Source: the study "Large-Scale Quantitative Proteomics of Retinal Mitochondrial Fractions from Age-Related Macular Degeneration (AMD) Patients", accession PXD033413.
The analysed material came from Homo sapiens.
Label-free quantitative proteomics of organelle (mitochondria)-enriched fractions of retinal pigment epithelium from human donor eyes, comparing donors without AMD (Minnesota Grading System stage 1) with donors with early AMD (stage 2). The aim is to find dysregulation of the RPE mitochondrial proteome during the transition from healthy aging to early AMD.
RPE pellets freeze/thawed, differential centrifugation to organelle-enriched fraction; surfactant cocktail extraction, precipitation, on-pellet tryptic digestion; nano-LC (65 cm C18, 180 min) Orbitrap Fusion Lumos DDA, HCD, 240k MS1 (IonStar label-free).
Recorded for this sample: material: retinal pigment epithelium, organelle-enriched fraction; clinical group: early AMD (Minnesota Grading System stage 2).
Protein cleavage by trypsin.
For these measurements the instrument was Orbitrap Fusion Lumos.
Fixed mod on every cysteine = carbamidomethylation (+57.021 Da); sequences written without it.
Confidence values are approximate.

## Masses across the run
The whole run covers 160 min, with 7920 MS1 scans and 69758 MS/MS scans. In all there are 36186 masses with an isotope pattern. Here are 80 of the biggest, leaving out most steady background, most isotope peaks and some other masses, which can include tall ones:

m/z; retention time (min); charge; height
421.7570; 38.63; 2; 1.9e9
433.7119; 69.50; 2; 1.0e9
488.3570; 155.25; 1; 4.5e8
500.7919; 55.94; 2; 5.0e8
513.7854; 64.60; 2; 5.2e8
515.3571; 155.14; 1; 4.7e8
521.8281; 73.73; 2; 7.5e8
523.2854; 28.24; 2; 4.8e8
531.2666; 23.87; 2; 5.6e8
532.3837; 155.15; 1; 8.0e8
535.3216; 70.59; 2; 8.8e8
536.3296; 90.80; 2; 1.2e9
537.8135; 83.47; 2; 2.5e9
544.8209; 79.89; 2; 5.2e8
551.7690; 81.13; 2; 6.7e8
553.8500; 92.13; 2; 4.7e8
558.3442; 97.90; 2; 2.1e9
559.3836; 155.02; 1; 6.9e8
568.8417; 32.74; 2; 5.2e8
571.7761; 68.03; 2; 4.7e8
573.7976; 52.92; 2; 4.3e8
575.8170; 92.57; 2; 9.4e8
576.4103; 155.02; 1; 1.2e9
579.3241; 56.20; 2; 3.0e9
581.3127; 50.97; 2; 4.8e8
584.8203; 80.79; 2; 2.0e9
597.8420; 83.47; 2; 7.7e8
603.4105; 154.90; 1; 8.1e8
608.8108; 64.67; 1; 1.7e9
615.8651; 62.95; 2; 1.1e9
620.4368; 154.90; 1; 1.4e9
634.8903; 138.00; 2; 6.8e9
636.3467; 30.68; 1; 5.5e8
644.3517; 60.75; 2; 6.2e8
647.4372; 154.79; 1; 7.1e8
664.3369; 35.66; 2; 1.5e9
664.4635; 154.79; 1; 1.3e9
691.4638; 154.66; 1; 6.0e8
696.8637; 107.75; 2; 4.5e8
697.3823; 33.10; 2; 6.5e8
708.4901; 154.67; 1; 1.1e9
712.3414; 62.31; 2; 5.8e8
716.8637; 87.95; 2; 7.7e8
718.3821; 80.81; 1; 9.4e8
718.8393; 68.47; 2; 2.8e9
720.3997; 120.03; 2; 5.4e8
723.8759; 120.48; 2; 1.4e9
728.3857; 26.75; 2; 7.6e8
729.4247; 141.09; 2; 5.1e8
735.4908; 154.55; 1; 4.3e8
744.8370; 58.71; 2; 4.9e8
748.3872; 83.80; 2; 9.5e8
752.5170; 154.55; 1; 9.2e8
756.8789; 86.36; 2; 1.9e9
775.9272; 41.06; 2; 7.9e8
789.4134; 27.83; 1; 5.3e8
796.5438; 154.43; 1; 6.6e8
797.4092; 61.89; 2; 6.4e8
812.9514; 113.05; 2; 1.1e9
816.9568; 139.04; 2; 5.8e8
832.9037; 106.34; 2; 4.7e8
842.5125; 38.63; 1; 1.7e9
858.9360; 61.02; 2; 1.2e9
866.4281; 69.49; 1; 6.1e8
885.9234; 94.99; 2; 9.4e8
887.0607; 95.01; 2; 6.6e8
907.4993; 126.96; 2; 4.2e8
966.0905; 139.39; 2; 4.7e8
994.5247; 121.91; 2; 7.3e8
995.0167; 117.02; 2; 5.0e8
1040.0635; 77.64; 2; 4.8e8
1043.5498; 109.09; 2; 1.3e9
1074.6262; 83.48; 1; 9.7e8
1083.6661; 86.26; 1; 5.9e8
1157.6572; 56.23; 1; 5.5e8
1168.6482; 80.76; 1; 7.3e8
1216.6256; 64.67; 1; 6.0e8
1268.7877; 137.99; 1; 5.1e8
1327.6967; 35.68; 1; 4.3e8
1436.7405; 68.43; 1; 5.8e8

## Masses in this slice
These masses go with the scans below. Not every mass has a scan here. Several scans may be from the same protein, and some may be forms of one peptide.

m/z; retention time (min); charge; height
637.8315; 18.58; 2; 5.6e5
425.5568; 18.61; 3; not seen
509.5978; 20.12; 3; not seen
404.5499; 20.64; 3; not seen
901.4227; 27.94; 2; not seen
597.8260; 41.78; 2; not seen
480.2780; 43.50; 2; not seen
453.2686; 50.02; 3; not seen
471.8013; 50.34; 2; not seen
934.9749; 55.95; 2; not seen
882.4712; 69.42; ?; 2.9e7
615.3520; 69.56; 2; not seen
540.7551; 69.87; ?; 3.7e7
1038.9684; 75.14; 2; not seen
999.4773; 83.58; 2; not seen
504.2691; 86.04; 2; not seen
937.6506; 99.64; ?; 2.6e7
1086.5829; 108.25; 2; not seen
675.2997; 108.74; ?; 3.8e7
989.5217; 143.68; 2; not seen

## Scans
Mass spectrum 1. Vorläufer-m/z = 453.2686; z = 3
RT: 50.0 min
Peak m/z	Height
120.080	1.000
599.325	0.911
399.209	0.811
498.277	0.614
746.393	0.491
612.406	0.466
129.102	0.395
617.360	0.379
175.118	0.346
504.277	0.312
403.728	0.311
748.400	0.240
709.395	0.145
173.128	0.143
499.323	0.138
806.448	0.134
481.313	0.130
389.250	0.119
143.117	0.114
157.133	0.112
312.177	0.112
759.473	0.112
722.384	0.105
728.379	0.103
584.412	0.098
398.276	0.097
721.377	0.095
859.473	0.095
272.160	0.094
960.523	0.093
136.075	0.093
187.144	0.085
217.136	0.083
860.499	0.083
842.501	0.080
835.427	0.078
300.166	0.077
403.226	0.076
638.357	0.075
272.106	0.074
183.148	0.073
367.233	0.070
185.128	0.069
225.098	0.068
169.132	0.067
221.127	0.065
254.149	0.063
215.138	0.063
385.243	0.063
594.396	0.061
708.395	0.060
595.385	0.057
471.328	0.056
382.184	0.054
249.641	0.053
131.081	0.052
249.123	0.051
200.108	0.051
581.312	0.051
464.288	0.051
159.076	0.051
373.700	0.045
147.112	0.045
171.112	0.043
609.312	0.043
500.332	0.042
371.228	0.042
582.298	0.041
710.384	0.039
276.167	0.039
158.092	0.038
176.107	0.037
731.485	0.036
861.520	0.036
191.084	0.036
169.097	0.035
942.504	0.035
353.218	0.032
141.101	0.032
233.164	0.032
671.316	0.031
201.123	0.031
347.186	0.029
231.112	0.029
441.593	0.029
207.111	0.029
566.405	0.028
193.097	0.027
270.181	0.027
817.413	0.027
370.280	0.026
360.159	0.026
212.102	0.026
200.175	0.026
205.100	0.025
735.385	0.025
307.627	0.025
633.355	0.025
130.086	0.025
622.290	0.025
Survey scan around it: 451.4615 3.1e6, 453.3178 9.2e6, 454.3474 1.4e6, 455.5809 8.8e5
Ions assigned: y1 at 175.118, y2 at 312.177, y3 at 399.209, y3++ at 200.108, y4 at 498.277, y4++ at 249.641, y5 at 599.325, y5++ at 300.166, y6 at 746.393, y6++ at 373.700, y7 at 859.473, y8 at 960.523, b4 at 398.276, b5 at 499.323, b6 at 612.406, b7 at 759.473, y1-NH3 at 158.092, y3-NH3 at 382.184, y5-H2O at 581.312, y5-NH3 at 582.298, y6-H2O at 728.379, b5-H2O at 481.313, b6-H2O at 594.396, b6-NH3 at 595.385, a2 at 200.175, a4 at 370.280, a5 at 471.328, a6 at 584.412, a7 at 731.485, GI-CO internal at 143.117, GI internal at 171.112, TV-CO internal at 173.128, IT-CO internal at 187.144, TV internal at 201.123, IT internal at 215.138, FT-CO internal at 221.127, SH internal at 225.098, FT-H2O internal at 231.112, FT internal at 249.123, GIT-H2O internal at 254.149, VGI internal at 270.181, GIT internal at 272.160, VGIT internal at 371.228, GITL internal at 385.243, F immonium at 120.080
Suggested sequence: KVGITLFTVSHR [secure, 99%]

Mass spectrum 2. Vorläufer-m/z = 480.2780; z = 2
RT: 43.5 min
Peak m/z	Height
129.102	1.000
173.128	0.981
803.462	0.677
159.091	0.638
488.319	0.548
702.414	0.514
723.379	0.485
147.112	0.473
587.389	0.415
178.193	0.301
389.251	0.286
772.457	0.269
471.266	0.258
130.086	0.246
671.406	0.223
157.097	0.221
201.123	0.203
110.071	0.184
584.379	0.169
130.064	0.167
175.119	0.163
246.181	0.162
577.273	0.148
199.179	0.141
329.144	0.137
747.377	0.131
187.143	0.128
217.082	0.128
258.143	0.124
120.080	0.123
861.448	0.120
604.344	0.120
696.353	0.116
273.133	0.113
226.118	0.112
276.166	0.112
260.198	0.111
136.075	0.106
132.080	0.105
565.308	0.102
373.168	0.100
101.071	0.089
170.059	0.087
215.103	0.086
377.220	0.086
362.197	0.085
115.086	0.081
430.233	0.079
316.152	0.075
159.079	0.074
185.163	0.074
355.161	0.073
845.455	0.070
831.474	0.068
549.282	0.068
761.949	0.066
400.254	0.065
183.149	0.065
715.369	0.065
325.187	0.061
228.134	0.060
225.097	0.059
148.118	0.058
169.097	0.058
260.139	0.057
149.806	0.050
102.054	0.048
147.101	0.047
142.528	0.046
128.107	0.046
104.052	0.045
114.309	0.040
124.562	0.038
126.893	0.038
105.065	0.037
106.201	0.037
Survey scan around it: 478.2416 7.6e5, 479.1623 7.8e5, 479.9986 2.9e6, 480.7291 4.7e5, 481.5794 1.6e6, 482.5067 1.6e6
Ions assigned: y1 at 175.119, y2 at 276.166, y3 at 389.251, y4 at 488.319, y5 at 587.389, y6 at 702.414, y7 at 803.462, b2 at 157.097, b3 at 258.143, b4 at 373.168, b4-H2O at 355.161, a2 at 129.102, VTD internal at 316.152
Suggested sequence: GVTDVVITR [secure, 99%]

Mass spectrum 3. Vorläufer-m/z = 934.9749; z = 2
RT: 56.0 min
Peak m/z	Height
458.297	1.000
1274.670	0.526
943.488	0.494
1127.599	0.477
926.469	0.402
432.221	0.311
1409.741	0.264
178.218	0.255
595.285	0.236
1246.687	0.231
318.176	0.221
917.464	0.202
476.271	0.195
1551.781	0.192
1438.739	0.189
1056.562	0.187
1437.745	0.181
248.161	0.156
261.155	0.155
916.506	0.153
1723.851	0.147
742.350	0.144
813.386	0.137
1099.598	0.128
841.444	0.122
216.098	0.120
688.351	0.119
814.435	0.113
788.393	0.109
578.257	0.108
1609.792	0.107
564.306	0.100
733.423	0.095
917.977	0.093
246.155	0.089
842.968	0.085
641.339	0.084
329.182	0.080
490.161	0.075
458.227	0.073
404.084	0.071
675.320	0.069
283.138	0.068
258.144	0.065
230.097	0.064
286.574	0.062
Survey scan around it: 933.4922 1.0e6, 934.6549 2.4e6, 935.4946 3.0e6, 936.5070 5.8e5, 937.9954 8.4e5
Ions assigned: y2 at 261.155, y3 at 318.176, y4 at 432.221, y5 at 595.285, y6 at 742.350, y7 at 813.386, y8 at 926.469, b7 at 814.435, b8 at 943.488, b9 at 1056.562, b10 at 1127.599, b10++ at 564.306, b11 at 1274.670, b12 at 1437.745, b13 at 1551.781, y5-NH3 at 578.257, a12 at 1409.741, TN internal at 216.098, ITN internal at 329.182, b12 isotope at 1438.739
Suggested sequence: RLITNSEEIAFYNGNK [secure, 99%]

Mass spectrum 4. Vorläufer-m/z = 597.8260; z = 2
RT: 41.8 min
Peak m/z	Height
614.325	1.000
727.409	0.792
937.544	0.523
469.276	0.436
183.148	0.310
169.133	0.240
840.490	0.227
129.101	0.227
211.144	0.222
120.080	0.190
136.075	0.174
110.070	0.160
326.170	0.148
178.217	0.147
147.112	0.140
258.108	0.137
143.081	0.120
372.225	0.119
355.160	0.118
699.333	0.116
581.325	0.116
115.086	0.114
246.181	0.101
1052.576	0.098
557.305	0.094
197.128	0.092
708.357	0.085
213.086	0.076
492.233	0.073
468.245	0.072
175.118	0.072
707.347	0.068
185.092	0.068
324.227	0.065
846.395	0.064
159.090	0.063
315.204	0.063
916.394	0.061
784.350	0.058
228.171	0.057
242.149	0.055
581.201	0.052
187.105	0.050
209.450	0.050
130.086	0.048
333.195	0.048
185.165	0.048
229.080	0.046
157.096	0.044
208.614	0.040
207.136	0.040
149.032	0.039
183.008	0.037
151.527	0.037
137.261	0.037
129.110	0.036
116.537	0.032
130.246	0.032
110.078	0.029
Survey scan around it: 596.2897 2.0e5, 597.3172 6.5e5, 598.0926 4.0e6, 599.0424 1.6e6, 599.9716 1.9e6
Ions assigned: y1 at 147.112, y3 at 315.204, y4 at 372.225, y6 at 557.305, y7 at 614.325, y8 at 727.409, y9 at 840.490, y10 at 937.544, y10++ at 469.276, y11 at 1052.576, b2 at 143.081, b3 at 258.108, b4 at 355.160, b5 at 468.245, b6 at 581.325, y1-H2O at 129.101, y1-NH3 at 130.086, a2 at 115.086, PL-CO internal at 183.148, DP-CO internal at 185.092, PL internal at 211.144, DP internal at 213.086, PLL internal at 324.227, DPL internal at 326.170
Suggested sequence: AADPLLGGQGPAK [secure, 99%]

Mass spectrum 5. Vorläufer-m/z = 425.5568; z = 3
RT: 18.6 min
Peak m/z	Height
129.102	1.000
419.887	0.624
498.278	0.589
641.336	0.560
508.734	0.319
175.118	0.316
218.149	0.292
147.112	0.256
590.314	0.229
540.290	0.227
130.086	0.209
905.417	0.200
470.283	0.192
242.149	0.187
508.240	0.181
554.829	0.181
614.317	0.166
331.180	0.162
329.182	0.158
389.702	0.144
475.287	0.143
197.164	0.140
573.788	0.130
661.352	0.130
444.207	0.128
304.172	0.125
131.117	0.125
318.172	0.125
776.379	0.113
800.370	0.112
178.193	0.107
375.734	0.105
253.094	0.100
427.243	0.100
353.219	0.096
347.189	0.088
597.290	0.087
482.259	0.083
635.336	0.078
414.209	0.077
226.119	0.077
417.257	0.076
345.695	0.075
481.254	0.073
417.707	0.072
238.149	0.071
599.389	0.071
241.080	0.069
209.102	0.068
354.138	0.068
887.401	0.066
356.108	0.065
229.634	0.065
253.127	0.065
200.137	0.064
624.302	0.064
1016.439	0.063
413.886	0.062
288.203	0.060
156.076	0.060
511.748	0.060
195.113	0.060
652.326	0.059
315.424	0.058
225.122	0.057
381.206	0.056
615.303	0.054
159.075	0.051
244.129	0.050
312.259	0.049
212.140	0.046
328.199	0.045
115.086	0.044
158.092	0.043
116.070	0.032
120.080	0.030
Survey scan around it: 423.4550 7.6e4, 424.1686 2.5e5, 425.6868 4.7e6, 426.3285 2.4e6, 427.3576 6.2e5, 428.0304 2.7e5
Ions assigned: y1 at 147.112, y2 at 218.149, y3 at 347.189, y4 at 475.287, y4++ at 238.149, y5 at 590.314, y6 at 661.352, y6++ at 331.180, y7 at 776.379, y8 at 905.417, y10++ at 573.788, b5 at 614.317, b7 at 800.370, y1-H2O at 129.102, y1-NH3 at 130.086, y2-H2O at 200.137, y3-H2O at 329.182, y4-NH3++ at 229.634, y8-H2O at 887.401, y8-H2O++ at 444.207, y9-NH3 at 1016.439, y9-H2O++ at 508.240, y9-NH3++ at 508.734, b3-NH3 at 353.219, b4-NH3 at 482.259, b5-NH3 at 597.290, parent-NH3+++ at 419.887
Suggested sequence: KLQEDADKEAK [secure, 99%]

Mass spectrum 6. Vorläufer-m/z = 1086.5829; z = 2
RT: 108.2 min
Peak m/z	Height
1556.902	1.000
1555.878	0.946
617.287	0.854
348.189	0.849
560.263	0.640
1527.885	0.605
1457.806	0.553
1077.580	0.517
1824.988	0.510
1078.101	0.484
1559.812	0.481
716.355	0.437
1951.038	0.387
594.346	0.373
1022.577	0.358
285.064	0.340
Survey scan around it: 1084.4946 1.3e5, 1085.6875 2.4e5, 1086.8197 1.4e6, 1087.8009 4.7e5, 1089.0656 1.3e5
Ions assigned: y4 at 348.189, y6 at 560.263, y7 at 617.287, y8 at 716.355, b15 at 1555.878, b18 at 1824.988, b20-H2O at 1951.038, a15 at 1527.885, parent-H2O++ at 1077.580
Suggested sequence: GLTFTLRPGEVTALVGPN[Deamidated]GSGK [uncertain, 60%]

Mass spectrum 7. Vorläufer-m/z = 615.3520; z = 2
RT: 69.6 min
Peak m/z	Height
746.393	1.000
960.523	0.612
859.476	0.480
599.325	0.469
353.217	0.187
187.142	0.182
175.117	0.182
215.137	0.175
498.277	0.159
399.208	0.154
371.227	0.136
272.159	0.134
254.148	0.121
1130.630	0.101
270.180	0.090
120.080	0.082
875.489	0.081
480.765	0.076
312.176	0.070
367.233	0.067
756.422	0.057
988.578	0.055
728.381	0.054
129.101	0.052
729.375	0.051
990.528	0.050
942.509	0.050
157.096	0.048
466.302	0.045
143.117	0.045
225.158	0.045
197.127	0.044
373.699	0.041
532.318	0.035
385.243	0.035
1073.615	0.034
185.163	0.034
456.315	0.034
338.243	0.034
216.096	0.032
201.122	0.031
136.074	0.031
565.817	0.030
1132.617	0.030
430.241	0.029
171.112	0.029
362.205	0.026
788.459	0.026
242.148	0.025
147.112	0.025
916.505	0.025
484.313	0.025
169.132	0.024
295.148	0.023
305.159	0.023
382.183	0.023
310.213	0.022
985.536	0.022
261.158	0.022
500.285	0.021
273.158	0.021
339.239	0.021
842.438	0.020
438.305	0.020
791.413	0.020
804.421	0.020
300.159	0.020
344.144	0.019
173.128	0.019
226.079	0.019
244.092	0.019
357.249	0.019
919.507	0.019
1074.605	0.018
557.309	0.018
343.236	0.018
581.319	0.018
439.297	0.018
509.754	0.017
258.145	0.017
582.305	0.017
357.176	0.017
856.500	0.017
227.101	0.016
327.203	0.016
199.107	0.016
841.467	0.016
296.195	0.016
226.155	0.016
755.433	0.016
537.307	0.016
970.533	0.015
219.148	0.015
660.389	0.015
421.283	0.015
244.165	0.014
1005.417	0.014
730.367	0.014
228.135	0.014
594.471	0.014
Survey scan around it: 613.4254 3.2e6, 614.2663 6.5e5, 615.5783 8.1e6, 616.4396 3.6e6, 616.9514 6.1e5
Relative to scan 1, this peptide measures about 128.09 Da lighter. The peaks in common include that scan's y2, y3, y4, y5, y6, y6++, y7 and y8. Moved by the same mass: scan 1's b4 to 270.180 (b3 here), b5 to 371.227 (b4 here), b6 to 484.313 (b5 here).
Ions assigned: y1 at 175.117, y2 at 312.176, y3 at 399.208, y4 at 498.277, y5 at 599.325, y6 at 746.393, y6++ at 373.699, y7 at 859.476, y7++ at 430.241, y8 at 960.523, y8++ at 480.765, y9 at 1073.615, y9++ at 537.307, y10 at 1130.630, y10++ at 565.817, b2 at 157.096, b3 at 270.180, b4 at 371.227, b5 at 484.313, y2-NH3 at 295.148, y3-NH3 at 382.183, y5-H2O at 581.319, y6-H2O at 728.381, y7-H2O at 841.467, y8-H2O at 942.509, y10-NH3++ at 557.309, b4-H2O at 353.217, b5-H2O at 466.302, a2 at 129.101, a4 at 343.236, a5 at 456.315, GI-CO internal at 143.117, GI internal at 171.112, TV-CO internal at 173.128, IT-CO internal at 187.142, IT-H2O internal at 197.127, TV internal at 201.122, IT internal at 215.137, GIT-H2O internal at 254.148, LF internal at 261.158, GIT internal at 272.159, TLF internal at 362.205, GITL internal at 385.243, F immonium at 120.080
Suggested sequence: VGITLFTVSHR [secure, 99%]

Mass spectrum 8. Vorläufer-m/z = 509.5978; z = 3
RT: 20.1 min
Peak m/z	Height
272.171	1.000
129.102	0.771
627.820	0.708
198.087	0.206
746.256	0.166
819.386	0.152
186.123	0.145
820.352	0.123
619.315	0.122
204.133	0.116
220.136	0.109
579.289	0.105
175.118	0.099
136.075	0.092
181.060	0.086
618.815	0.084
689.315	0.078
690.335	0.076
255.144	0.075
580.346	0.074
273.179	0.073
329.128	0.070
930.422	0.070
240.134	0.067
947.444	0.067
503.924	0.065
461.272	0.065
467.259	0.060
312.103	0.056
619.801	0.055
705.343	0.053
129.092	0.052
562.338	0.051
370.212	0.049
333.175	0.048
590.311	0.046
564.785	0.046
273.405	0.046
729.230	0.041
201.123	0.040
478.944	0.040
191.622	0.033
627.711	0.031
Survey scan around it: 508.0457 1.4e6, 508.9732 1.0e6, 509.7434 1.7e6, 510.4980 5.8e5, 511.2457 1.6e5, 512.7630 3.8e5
Ions assigned: y2 at 204.133, y3 at 333.175, y4 at 461.272, y5 at 590.311, y6 at 705.343, y7 at 819.386, y8 at 947.444, y10++ at 579.289, y11++ at 627.820, b4 at 370.212, b5 at 467.259, b6 at 580.346, y1-H2O at 129.102, y2-H2O at 186.123, y8-NH3 at 930.422, y11-H2O++ at 618.815, y11-NH3++ at 619.315, b3-H2O at 255.144, b6-H2O at 562.338, parent-NH3+++ at 503.924
Suggested sequence: SGKPPLQNN[Deamidated]EKEGK [probable, 95%]

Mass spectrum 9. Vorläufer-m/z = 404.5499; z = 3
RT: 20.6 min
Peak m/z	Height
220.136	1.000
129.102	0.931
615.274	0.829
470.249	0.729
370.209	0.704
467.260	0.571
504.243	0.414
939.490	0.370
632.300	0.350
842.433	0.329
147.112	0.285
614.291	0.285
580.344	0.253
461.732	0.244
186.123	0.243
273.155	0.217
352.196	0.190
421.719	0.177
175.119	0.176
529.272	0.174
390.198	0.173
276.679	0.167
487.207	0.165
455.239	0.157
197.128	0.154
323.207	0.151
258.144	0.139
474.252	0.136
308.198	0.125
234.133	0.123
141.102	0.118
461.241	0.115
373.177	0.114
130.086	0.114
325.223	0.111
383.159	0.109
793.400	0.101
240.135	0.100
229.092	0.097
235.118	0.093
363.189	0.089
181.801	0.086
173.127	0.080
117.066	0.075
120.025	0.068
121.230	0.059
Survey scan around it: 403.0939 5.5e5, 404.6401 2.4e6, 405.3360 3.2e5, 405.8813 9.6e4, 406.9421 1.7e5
Compared with scan 8, this peptide measures about 315.14 Da lighter. Recurring here: that scan's b4, b5 and b6. Moved by the same mass, divided by the ion's charge: scan 8's y6 to 390.198 (y3 here), y7 to 504.243 (y4 here), y8 to 632.300 (y5 here), y10++ to 421.719 (y7++ here), y11++ to 470.249 (y8++ here).
Ions assigned: y1 at 147.112, y3 at 390.198, y4 at 504.243, y5 at 632.300, y7 at 842.433, y7++ at 421.719, y8 at 939.490, y8++ at 470.249, b3 at 273.155, b4 at 370.209, b5 at 467.260, b5++ at 234.133, b6 at 580.344, y1-H2O at 129.102, y1-NH3 at 130.086, y2-H2O at 258.144, y3-NH3 at 373.177, y4-NH3 at 487.207, y5-H2O at 614.291, y5-NH3 at 615.274, y8-H2O++ at 461.241, y8-NH3++ at 461.732, b4-H2O at 352.196, a2 at 117.066, GK internal at 186.123, NN internal at 229.092, PPL internal at 308.198, KPP internal at 323.207
Suggested sequence: SGKPPLQNNEK [secure, 99%]

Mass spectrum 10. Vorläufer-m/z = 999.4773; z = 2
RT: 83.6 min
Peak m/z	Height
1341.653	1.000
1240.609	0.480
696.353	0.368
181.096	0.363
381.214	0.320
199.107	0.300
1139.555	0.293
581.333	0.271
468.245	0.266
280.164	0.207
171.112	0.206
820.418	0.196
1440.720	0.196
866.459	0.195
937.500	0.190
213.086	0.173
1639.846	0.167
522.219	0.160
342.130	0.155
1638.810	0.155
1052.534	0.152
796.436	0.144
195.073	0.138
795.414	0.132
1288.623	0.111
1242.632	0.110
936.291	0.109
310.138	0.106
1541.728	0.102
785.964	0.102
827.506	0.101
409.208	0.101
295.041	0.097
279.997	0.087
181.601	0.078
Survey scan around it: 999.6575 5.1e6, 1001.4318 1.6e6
Ions assigned: y3 at 381.214, y4 at 468.245, y5 at 581.333, y6 at 696.353, y7 at 795.414, y8 at 866.459, y9 at 937.500, y10 at 1052.534, y11 at 1139.555, y12 at 1240.609, y13 at 1341.653, y14 at 1440.720, y16 at 1638.810, b2-H2O at 213.086, b3-H2O at 342.130, AV internal at 171.112, PT-H2O internal at 181.096, PT internal at 199.107
Suggested sequence: ETEPTVTTSDAAVDLSSFK [secure, 99%]

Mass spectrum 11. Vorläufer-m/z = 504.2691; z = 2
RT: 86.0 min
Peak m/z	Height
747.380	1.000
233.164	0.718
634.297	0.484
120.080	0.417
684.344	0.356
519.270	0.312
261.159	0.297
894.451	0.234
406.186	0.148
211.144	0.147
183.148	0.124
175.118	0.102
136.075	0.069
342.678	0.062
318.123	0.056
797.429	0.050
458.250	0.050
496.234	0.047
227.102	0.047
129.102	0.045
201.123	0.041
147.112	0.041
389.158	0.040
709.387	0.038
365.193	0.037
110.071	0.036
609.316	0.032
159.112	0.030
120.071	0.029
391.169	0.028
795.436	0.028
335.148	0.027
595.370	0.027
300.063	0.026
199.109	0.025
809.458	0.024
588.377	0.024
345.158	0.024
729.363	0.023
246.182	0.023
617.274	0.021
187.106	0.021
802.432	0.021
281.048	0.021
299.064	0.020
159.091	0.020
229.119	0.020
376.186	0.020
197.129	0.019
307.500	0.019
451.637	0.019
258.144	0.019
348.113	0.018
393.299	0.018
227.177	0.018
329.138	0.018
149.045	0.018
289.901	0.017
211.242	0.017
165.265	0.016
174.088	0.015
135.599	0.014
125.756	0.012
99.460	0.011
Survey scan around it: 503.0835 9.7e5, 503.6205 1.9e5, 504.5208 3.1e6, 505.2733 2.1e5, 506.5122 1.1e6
Ions assigned: y1 at 175.118, y2 at 335.148, y3 at 406.186, y4 at 519.270, y5 at 634.297, y6 at 747.380, y7 at 894.451, b2 at 261.159, y2-NH3 at 318.123, y3-NH3 at 389.158, y5-NH3 at 617.274, y6-H2O at 729.363, a2 at 233.164, LD-CO internal at 201.123, LD internal at 229.119, LAC internal at 345.158, FLD internal at 376.186, F immonium at 120.080
Suggested sequence: LFLDLACR [secure, 99%]
Likely interfering peptide: LHNMIVDLDNVVK [z=3] - y1 at 147.112, y2 at 246.182, b3 at 365.193, b4 at 496.234, b5 at 609.316, y7 at 802.432

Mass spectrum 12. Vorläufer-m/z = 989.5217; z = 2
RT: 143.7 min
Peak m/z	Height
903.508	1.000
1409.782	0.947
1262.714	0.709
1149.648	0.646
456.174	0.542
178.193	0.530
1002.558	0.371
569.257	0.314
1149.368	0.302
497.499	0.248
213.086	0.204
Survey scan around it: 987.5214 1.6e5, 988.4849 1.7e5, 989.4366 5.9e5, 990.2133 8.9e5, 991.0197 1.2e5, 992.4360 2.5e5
Ions assigned: y8 at 903.508, y9 at 1002.558, y10 at 1149.648, y11 at 1262.714, y12 at 1409.782, b2 at 213.086, b4 at 456.174, b5 at 569.257
Suggested sequence: PDENIFLFVPNLIGYAR [probable, 90%]

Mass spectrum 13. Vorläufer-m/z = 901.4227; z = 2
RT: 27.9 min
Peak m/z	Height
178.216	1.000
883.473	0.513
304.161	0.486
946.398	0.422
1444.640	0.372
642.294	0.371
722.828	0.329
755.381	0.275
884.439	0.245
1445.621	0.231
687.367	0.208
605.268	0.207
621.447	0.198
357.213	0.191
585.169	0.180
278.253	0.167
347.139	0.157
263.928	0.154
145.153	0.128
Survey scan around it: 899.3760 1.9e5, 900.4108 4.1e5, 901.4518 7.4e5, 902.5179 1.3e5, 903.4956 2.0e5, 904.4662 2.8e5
Ions assigned: none made
Suggested sequence: no confident match

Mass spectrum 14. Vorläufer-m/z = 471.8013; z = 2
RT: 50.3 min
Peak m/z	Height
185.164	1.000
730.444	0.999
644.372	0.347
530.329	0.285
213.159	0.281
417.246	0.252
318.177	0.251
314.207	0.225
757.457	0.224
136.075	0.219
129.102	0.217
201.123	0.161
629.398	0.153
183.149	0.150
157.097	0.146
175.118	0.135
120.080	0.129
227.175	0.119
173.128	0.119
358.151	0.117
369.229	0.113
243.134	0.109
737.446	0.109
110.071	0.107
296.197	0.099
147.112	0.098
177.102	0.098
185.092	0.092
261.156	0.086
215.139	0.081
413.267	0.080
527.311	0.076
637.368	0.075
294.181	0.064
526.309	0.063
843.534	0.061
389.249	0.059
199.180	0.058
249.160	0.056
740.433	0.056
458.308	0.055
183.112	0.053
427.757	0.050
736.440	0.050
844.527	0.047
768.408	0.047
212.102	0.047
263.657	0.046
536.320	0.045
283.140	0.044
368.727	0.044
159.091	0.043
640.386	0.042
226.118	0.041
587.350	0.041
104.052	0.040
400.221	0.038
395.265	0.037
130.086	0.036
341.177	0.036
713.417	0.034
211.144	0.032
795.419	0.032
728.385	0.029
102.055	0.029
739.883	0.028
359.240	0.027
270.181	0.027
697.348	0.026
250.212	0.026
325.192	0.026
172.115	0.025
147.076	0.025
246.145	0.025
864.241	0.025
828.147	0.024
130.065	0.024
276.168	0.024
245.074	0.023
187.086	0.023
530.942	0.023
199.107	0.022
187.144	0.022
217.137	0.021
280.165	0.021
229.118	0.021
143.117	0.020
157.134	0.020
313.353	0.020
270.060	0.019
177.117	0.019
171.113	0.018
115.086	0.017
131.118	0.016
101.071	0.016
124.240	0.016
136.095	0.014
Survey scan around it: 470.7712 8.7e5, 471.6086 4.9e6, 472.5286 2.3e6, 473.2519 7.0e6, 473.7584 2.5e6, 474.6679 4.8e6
Ions assigned: y1 at 147.112, y2 at 261.156, y3 at 318.177, y4 at 417.246, y5 at 530.329, y6 at 629.398, y7 at 730.444, y8 at 843.534, b2 at 213.159, b3 at 314.207, y1-H2O at 129.102, y1-NH3 at 130.086, y4-NH3 at 400.221, y7-NH3 at 713.417, y8-H2O++ at 413.267, b3-H2O at 296.197, b4-H2O at 395.265, a2 at 185.164, VG internal at 157.097, TV-CO internal at 173.128, TV-H2O internal at 183.112, IT-CO internal at 187.144, TV internal at 201.123, IT internal at 215.139, LVG internal at 270.181
Suggested sequence: VITVLVGNK [secure, 99%]
Likely interfering peptide: SPLGEVAIR [z=2] - y1 at 175.118, b2 at 185.092, y3 at 359.240, y4 at 458.308, y5 at 587.350, y6 at 644.372, y7 at 757.457

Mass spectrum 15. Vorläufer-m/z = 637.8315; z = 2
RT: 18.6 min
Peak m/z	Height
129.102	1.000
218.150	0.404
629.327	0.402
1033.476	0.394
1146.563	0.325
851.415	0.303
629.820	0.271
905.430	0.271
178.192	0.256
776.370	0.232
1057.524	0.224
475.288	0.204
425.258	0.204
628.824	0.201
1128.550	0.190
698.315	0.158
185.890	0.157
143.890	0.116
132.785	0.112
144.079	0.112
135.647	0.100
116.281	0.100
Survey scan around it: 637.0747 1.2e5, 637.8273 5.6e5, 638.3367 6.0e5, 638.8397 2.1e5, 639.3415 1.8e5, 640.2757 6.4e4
The same neutral mass as scan 5, at another charge and at about the same time. Recurring here: scan 5's y2, y4, y7 and y8.
Ions assigned: y2 at 218.150, y4 at 475.288, y7 at 776.370, y8 at 905.430, y9 at 1033.476, y10 at 1146.563, b9 at 1057.524, b10 at 1128.550, y1-H2O at 129.102, parent-H2O++ at 628.824, parent-NH3++ at 629.327
Suggested sequence: KLQEDADKEAK [secure, 99%]

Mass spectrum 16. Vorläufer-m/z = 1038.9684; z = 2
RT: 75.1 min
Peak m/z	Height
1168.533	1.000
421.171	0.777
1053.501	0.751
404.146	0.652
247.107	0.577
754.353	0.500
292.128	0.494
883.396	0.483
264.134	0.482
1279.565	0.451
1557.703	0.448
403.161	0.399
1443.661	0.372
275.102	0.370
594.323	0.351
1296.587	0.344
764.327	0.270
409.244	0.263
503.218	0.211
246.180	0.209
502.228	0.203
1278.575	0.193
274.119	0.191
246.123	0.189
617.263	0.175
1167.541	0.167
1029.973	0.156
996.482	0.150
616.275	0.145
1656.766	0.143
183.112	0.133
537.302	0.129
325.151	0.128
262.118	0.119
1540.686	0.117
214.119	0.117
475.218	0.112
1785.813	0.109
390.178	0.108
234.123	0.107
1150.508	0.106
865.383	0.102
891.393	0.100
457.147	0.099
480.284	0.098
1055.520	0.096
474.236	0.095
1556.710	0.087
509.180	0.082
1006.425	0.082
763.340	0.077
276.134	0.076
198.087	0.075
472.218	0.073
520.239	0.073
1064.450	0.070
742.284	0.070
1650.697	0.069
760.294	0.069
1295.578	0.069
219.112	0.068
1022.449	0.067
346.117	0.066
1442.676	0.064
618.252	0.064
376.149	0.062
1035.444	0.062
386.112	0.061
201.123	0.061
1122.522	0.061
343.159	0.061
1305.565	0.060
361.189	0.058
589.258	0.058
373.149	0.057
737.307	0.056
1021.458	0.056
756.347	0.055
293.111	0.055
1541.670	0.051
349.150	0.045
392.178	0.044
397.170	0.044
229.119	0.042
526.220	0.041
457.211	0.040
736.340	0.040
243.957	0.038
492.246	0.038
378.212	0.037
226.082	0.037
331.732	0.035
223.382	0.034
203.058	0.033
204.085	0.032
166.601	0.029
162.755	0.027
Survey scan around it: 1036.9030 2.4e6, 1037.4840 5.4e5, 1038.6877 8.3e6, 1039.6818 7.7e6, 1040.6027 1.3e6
Ions assigned: y8 at 883.396, y9 at 996.482, y10 at 1053.501, y11 at 1168.533, y12 at 1296.587, y13 at 1443.661, y14 at 1557.703, y15 at 1656.766, y16 at 1785.813, b2 at 292.128, b3 at 421.171, b4 at 520.239, y8-H2O at 865.383, y11-H2O at 1150.508, y12-H2O at 1278.575, y12-NH3 at 1279.565, b2-H2O at 274.119, b2-NH3 at 275.102, b3-H2O at 403.161, b3-NH3 at 404.146, b4-H2O at 502.228, b4-NH3 at 503.218, b5-H2O at 616.275, b6-H2O at 763.340, b6-NH3 at 764.327, b7-H2O at 891.393, b8-H2O at 1006.425, a2 at 264.134, a4 at 492.246, parent-H2O++ at 1029.973, EV-CO internal at 201.123, VN internal at 214.119, EV internal at 229.119, NF-CO internal at 234.123, NF internal at 262.118, FQ internal at 276.134, YE internal at 293.111, EVN-H2O internal at 325.151, EVN internal at 343.159, CGGA internal at 346.117, GGAY internal at 349.150, VNF internal at 361.189, NFQ internal at 390.178
Suggested sequence: QYEVNFQDGIDCGGAYIK [secure, 99%]

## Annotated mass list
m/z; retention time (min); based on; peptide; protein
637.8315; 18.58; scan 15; KLQEDADKEAK; GNAT2
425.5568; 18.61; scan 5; KLQEDADKEAK; GNAT2
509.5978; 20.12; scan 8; SGKPPLQNN[Deamidated]EKEGK; ABCD3
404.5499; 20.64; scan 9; SGKPPLQNNEK; ABCD3
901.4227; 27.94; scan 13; not assigned; -
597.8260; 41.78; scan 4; AADPLLGGQGPAK; LRP8
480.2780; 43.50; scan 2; GVTDVVITR; OGFOD3
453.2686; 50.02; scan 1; KVGITLFTVSHR; ABCD3
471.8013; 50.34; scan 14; VITVLVGNK; RAB30
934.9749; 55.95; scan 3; RLITNSEEIAFYNGNK; ABCD3
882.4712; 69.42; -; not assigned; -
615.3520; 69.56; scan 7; VGITLFTVSHR; ABCD3
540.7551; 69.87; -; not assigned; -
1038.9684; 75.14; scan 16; QYEVNFQDGIDCGGAYIK; CLGN
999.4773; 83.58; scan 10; ETEPTVTTSDAAVDLSSFK; MPDZ
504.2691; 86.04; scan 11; LFLDLACR; RAB30
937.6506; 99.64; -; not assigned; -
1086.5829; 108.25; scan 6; GLTFTLRPGEVTALVGPN[Deamidated]GSGK (uncertain); TAP1 (or a close relative), if the peptide is right
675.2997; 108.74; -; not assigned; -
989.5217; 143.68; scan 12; PDENIFLFVPNLIGYAR; CDIPT

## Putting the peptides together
- Scans 1, 3, 7, 8 and 9: 5 peptides of ATP-binding cassette sub-family D member 3 (ABCD3, P28288). These scans cover residues 40-53, 271-286 and 615-626 of its 659 residues.
- Scans 11 and 14: 2 peptides of Ras-related protein Rab-30 (RAB30, Q15771). These scans cover residues 115-123 and 162-169 of its 203 residues.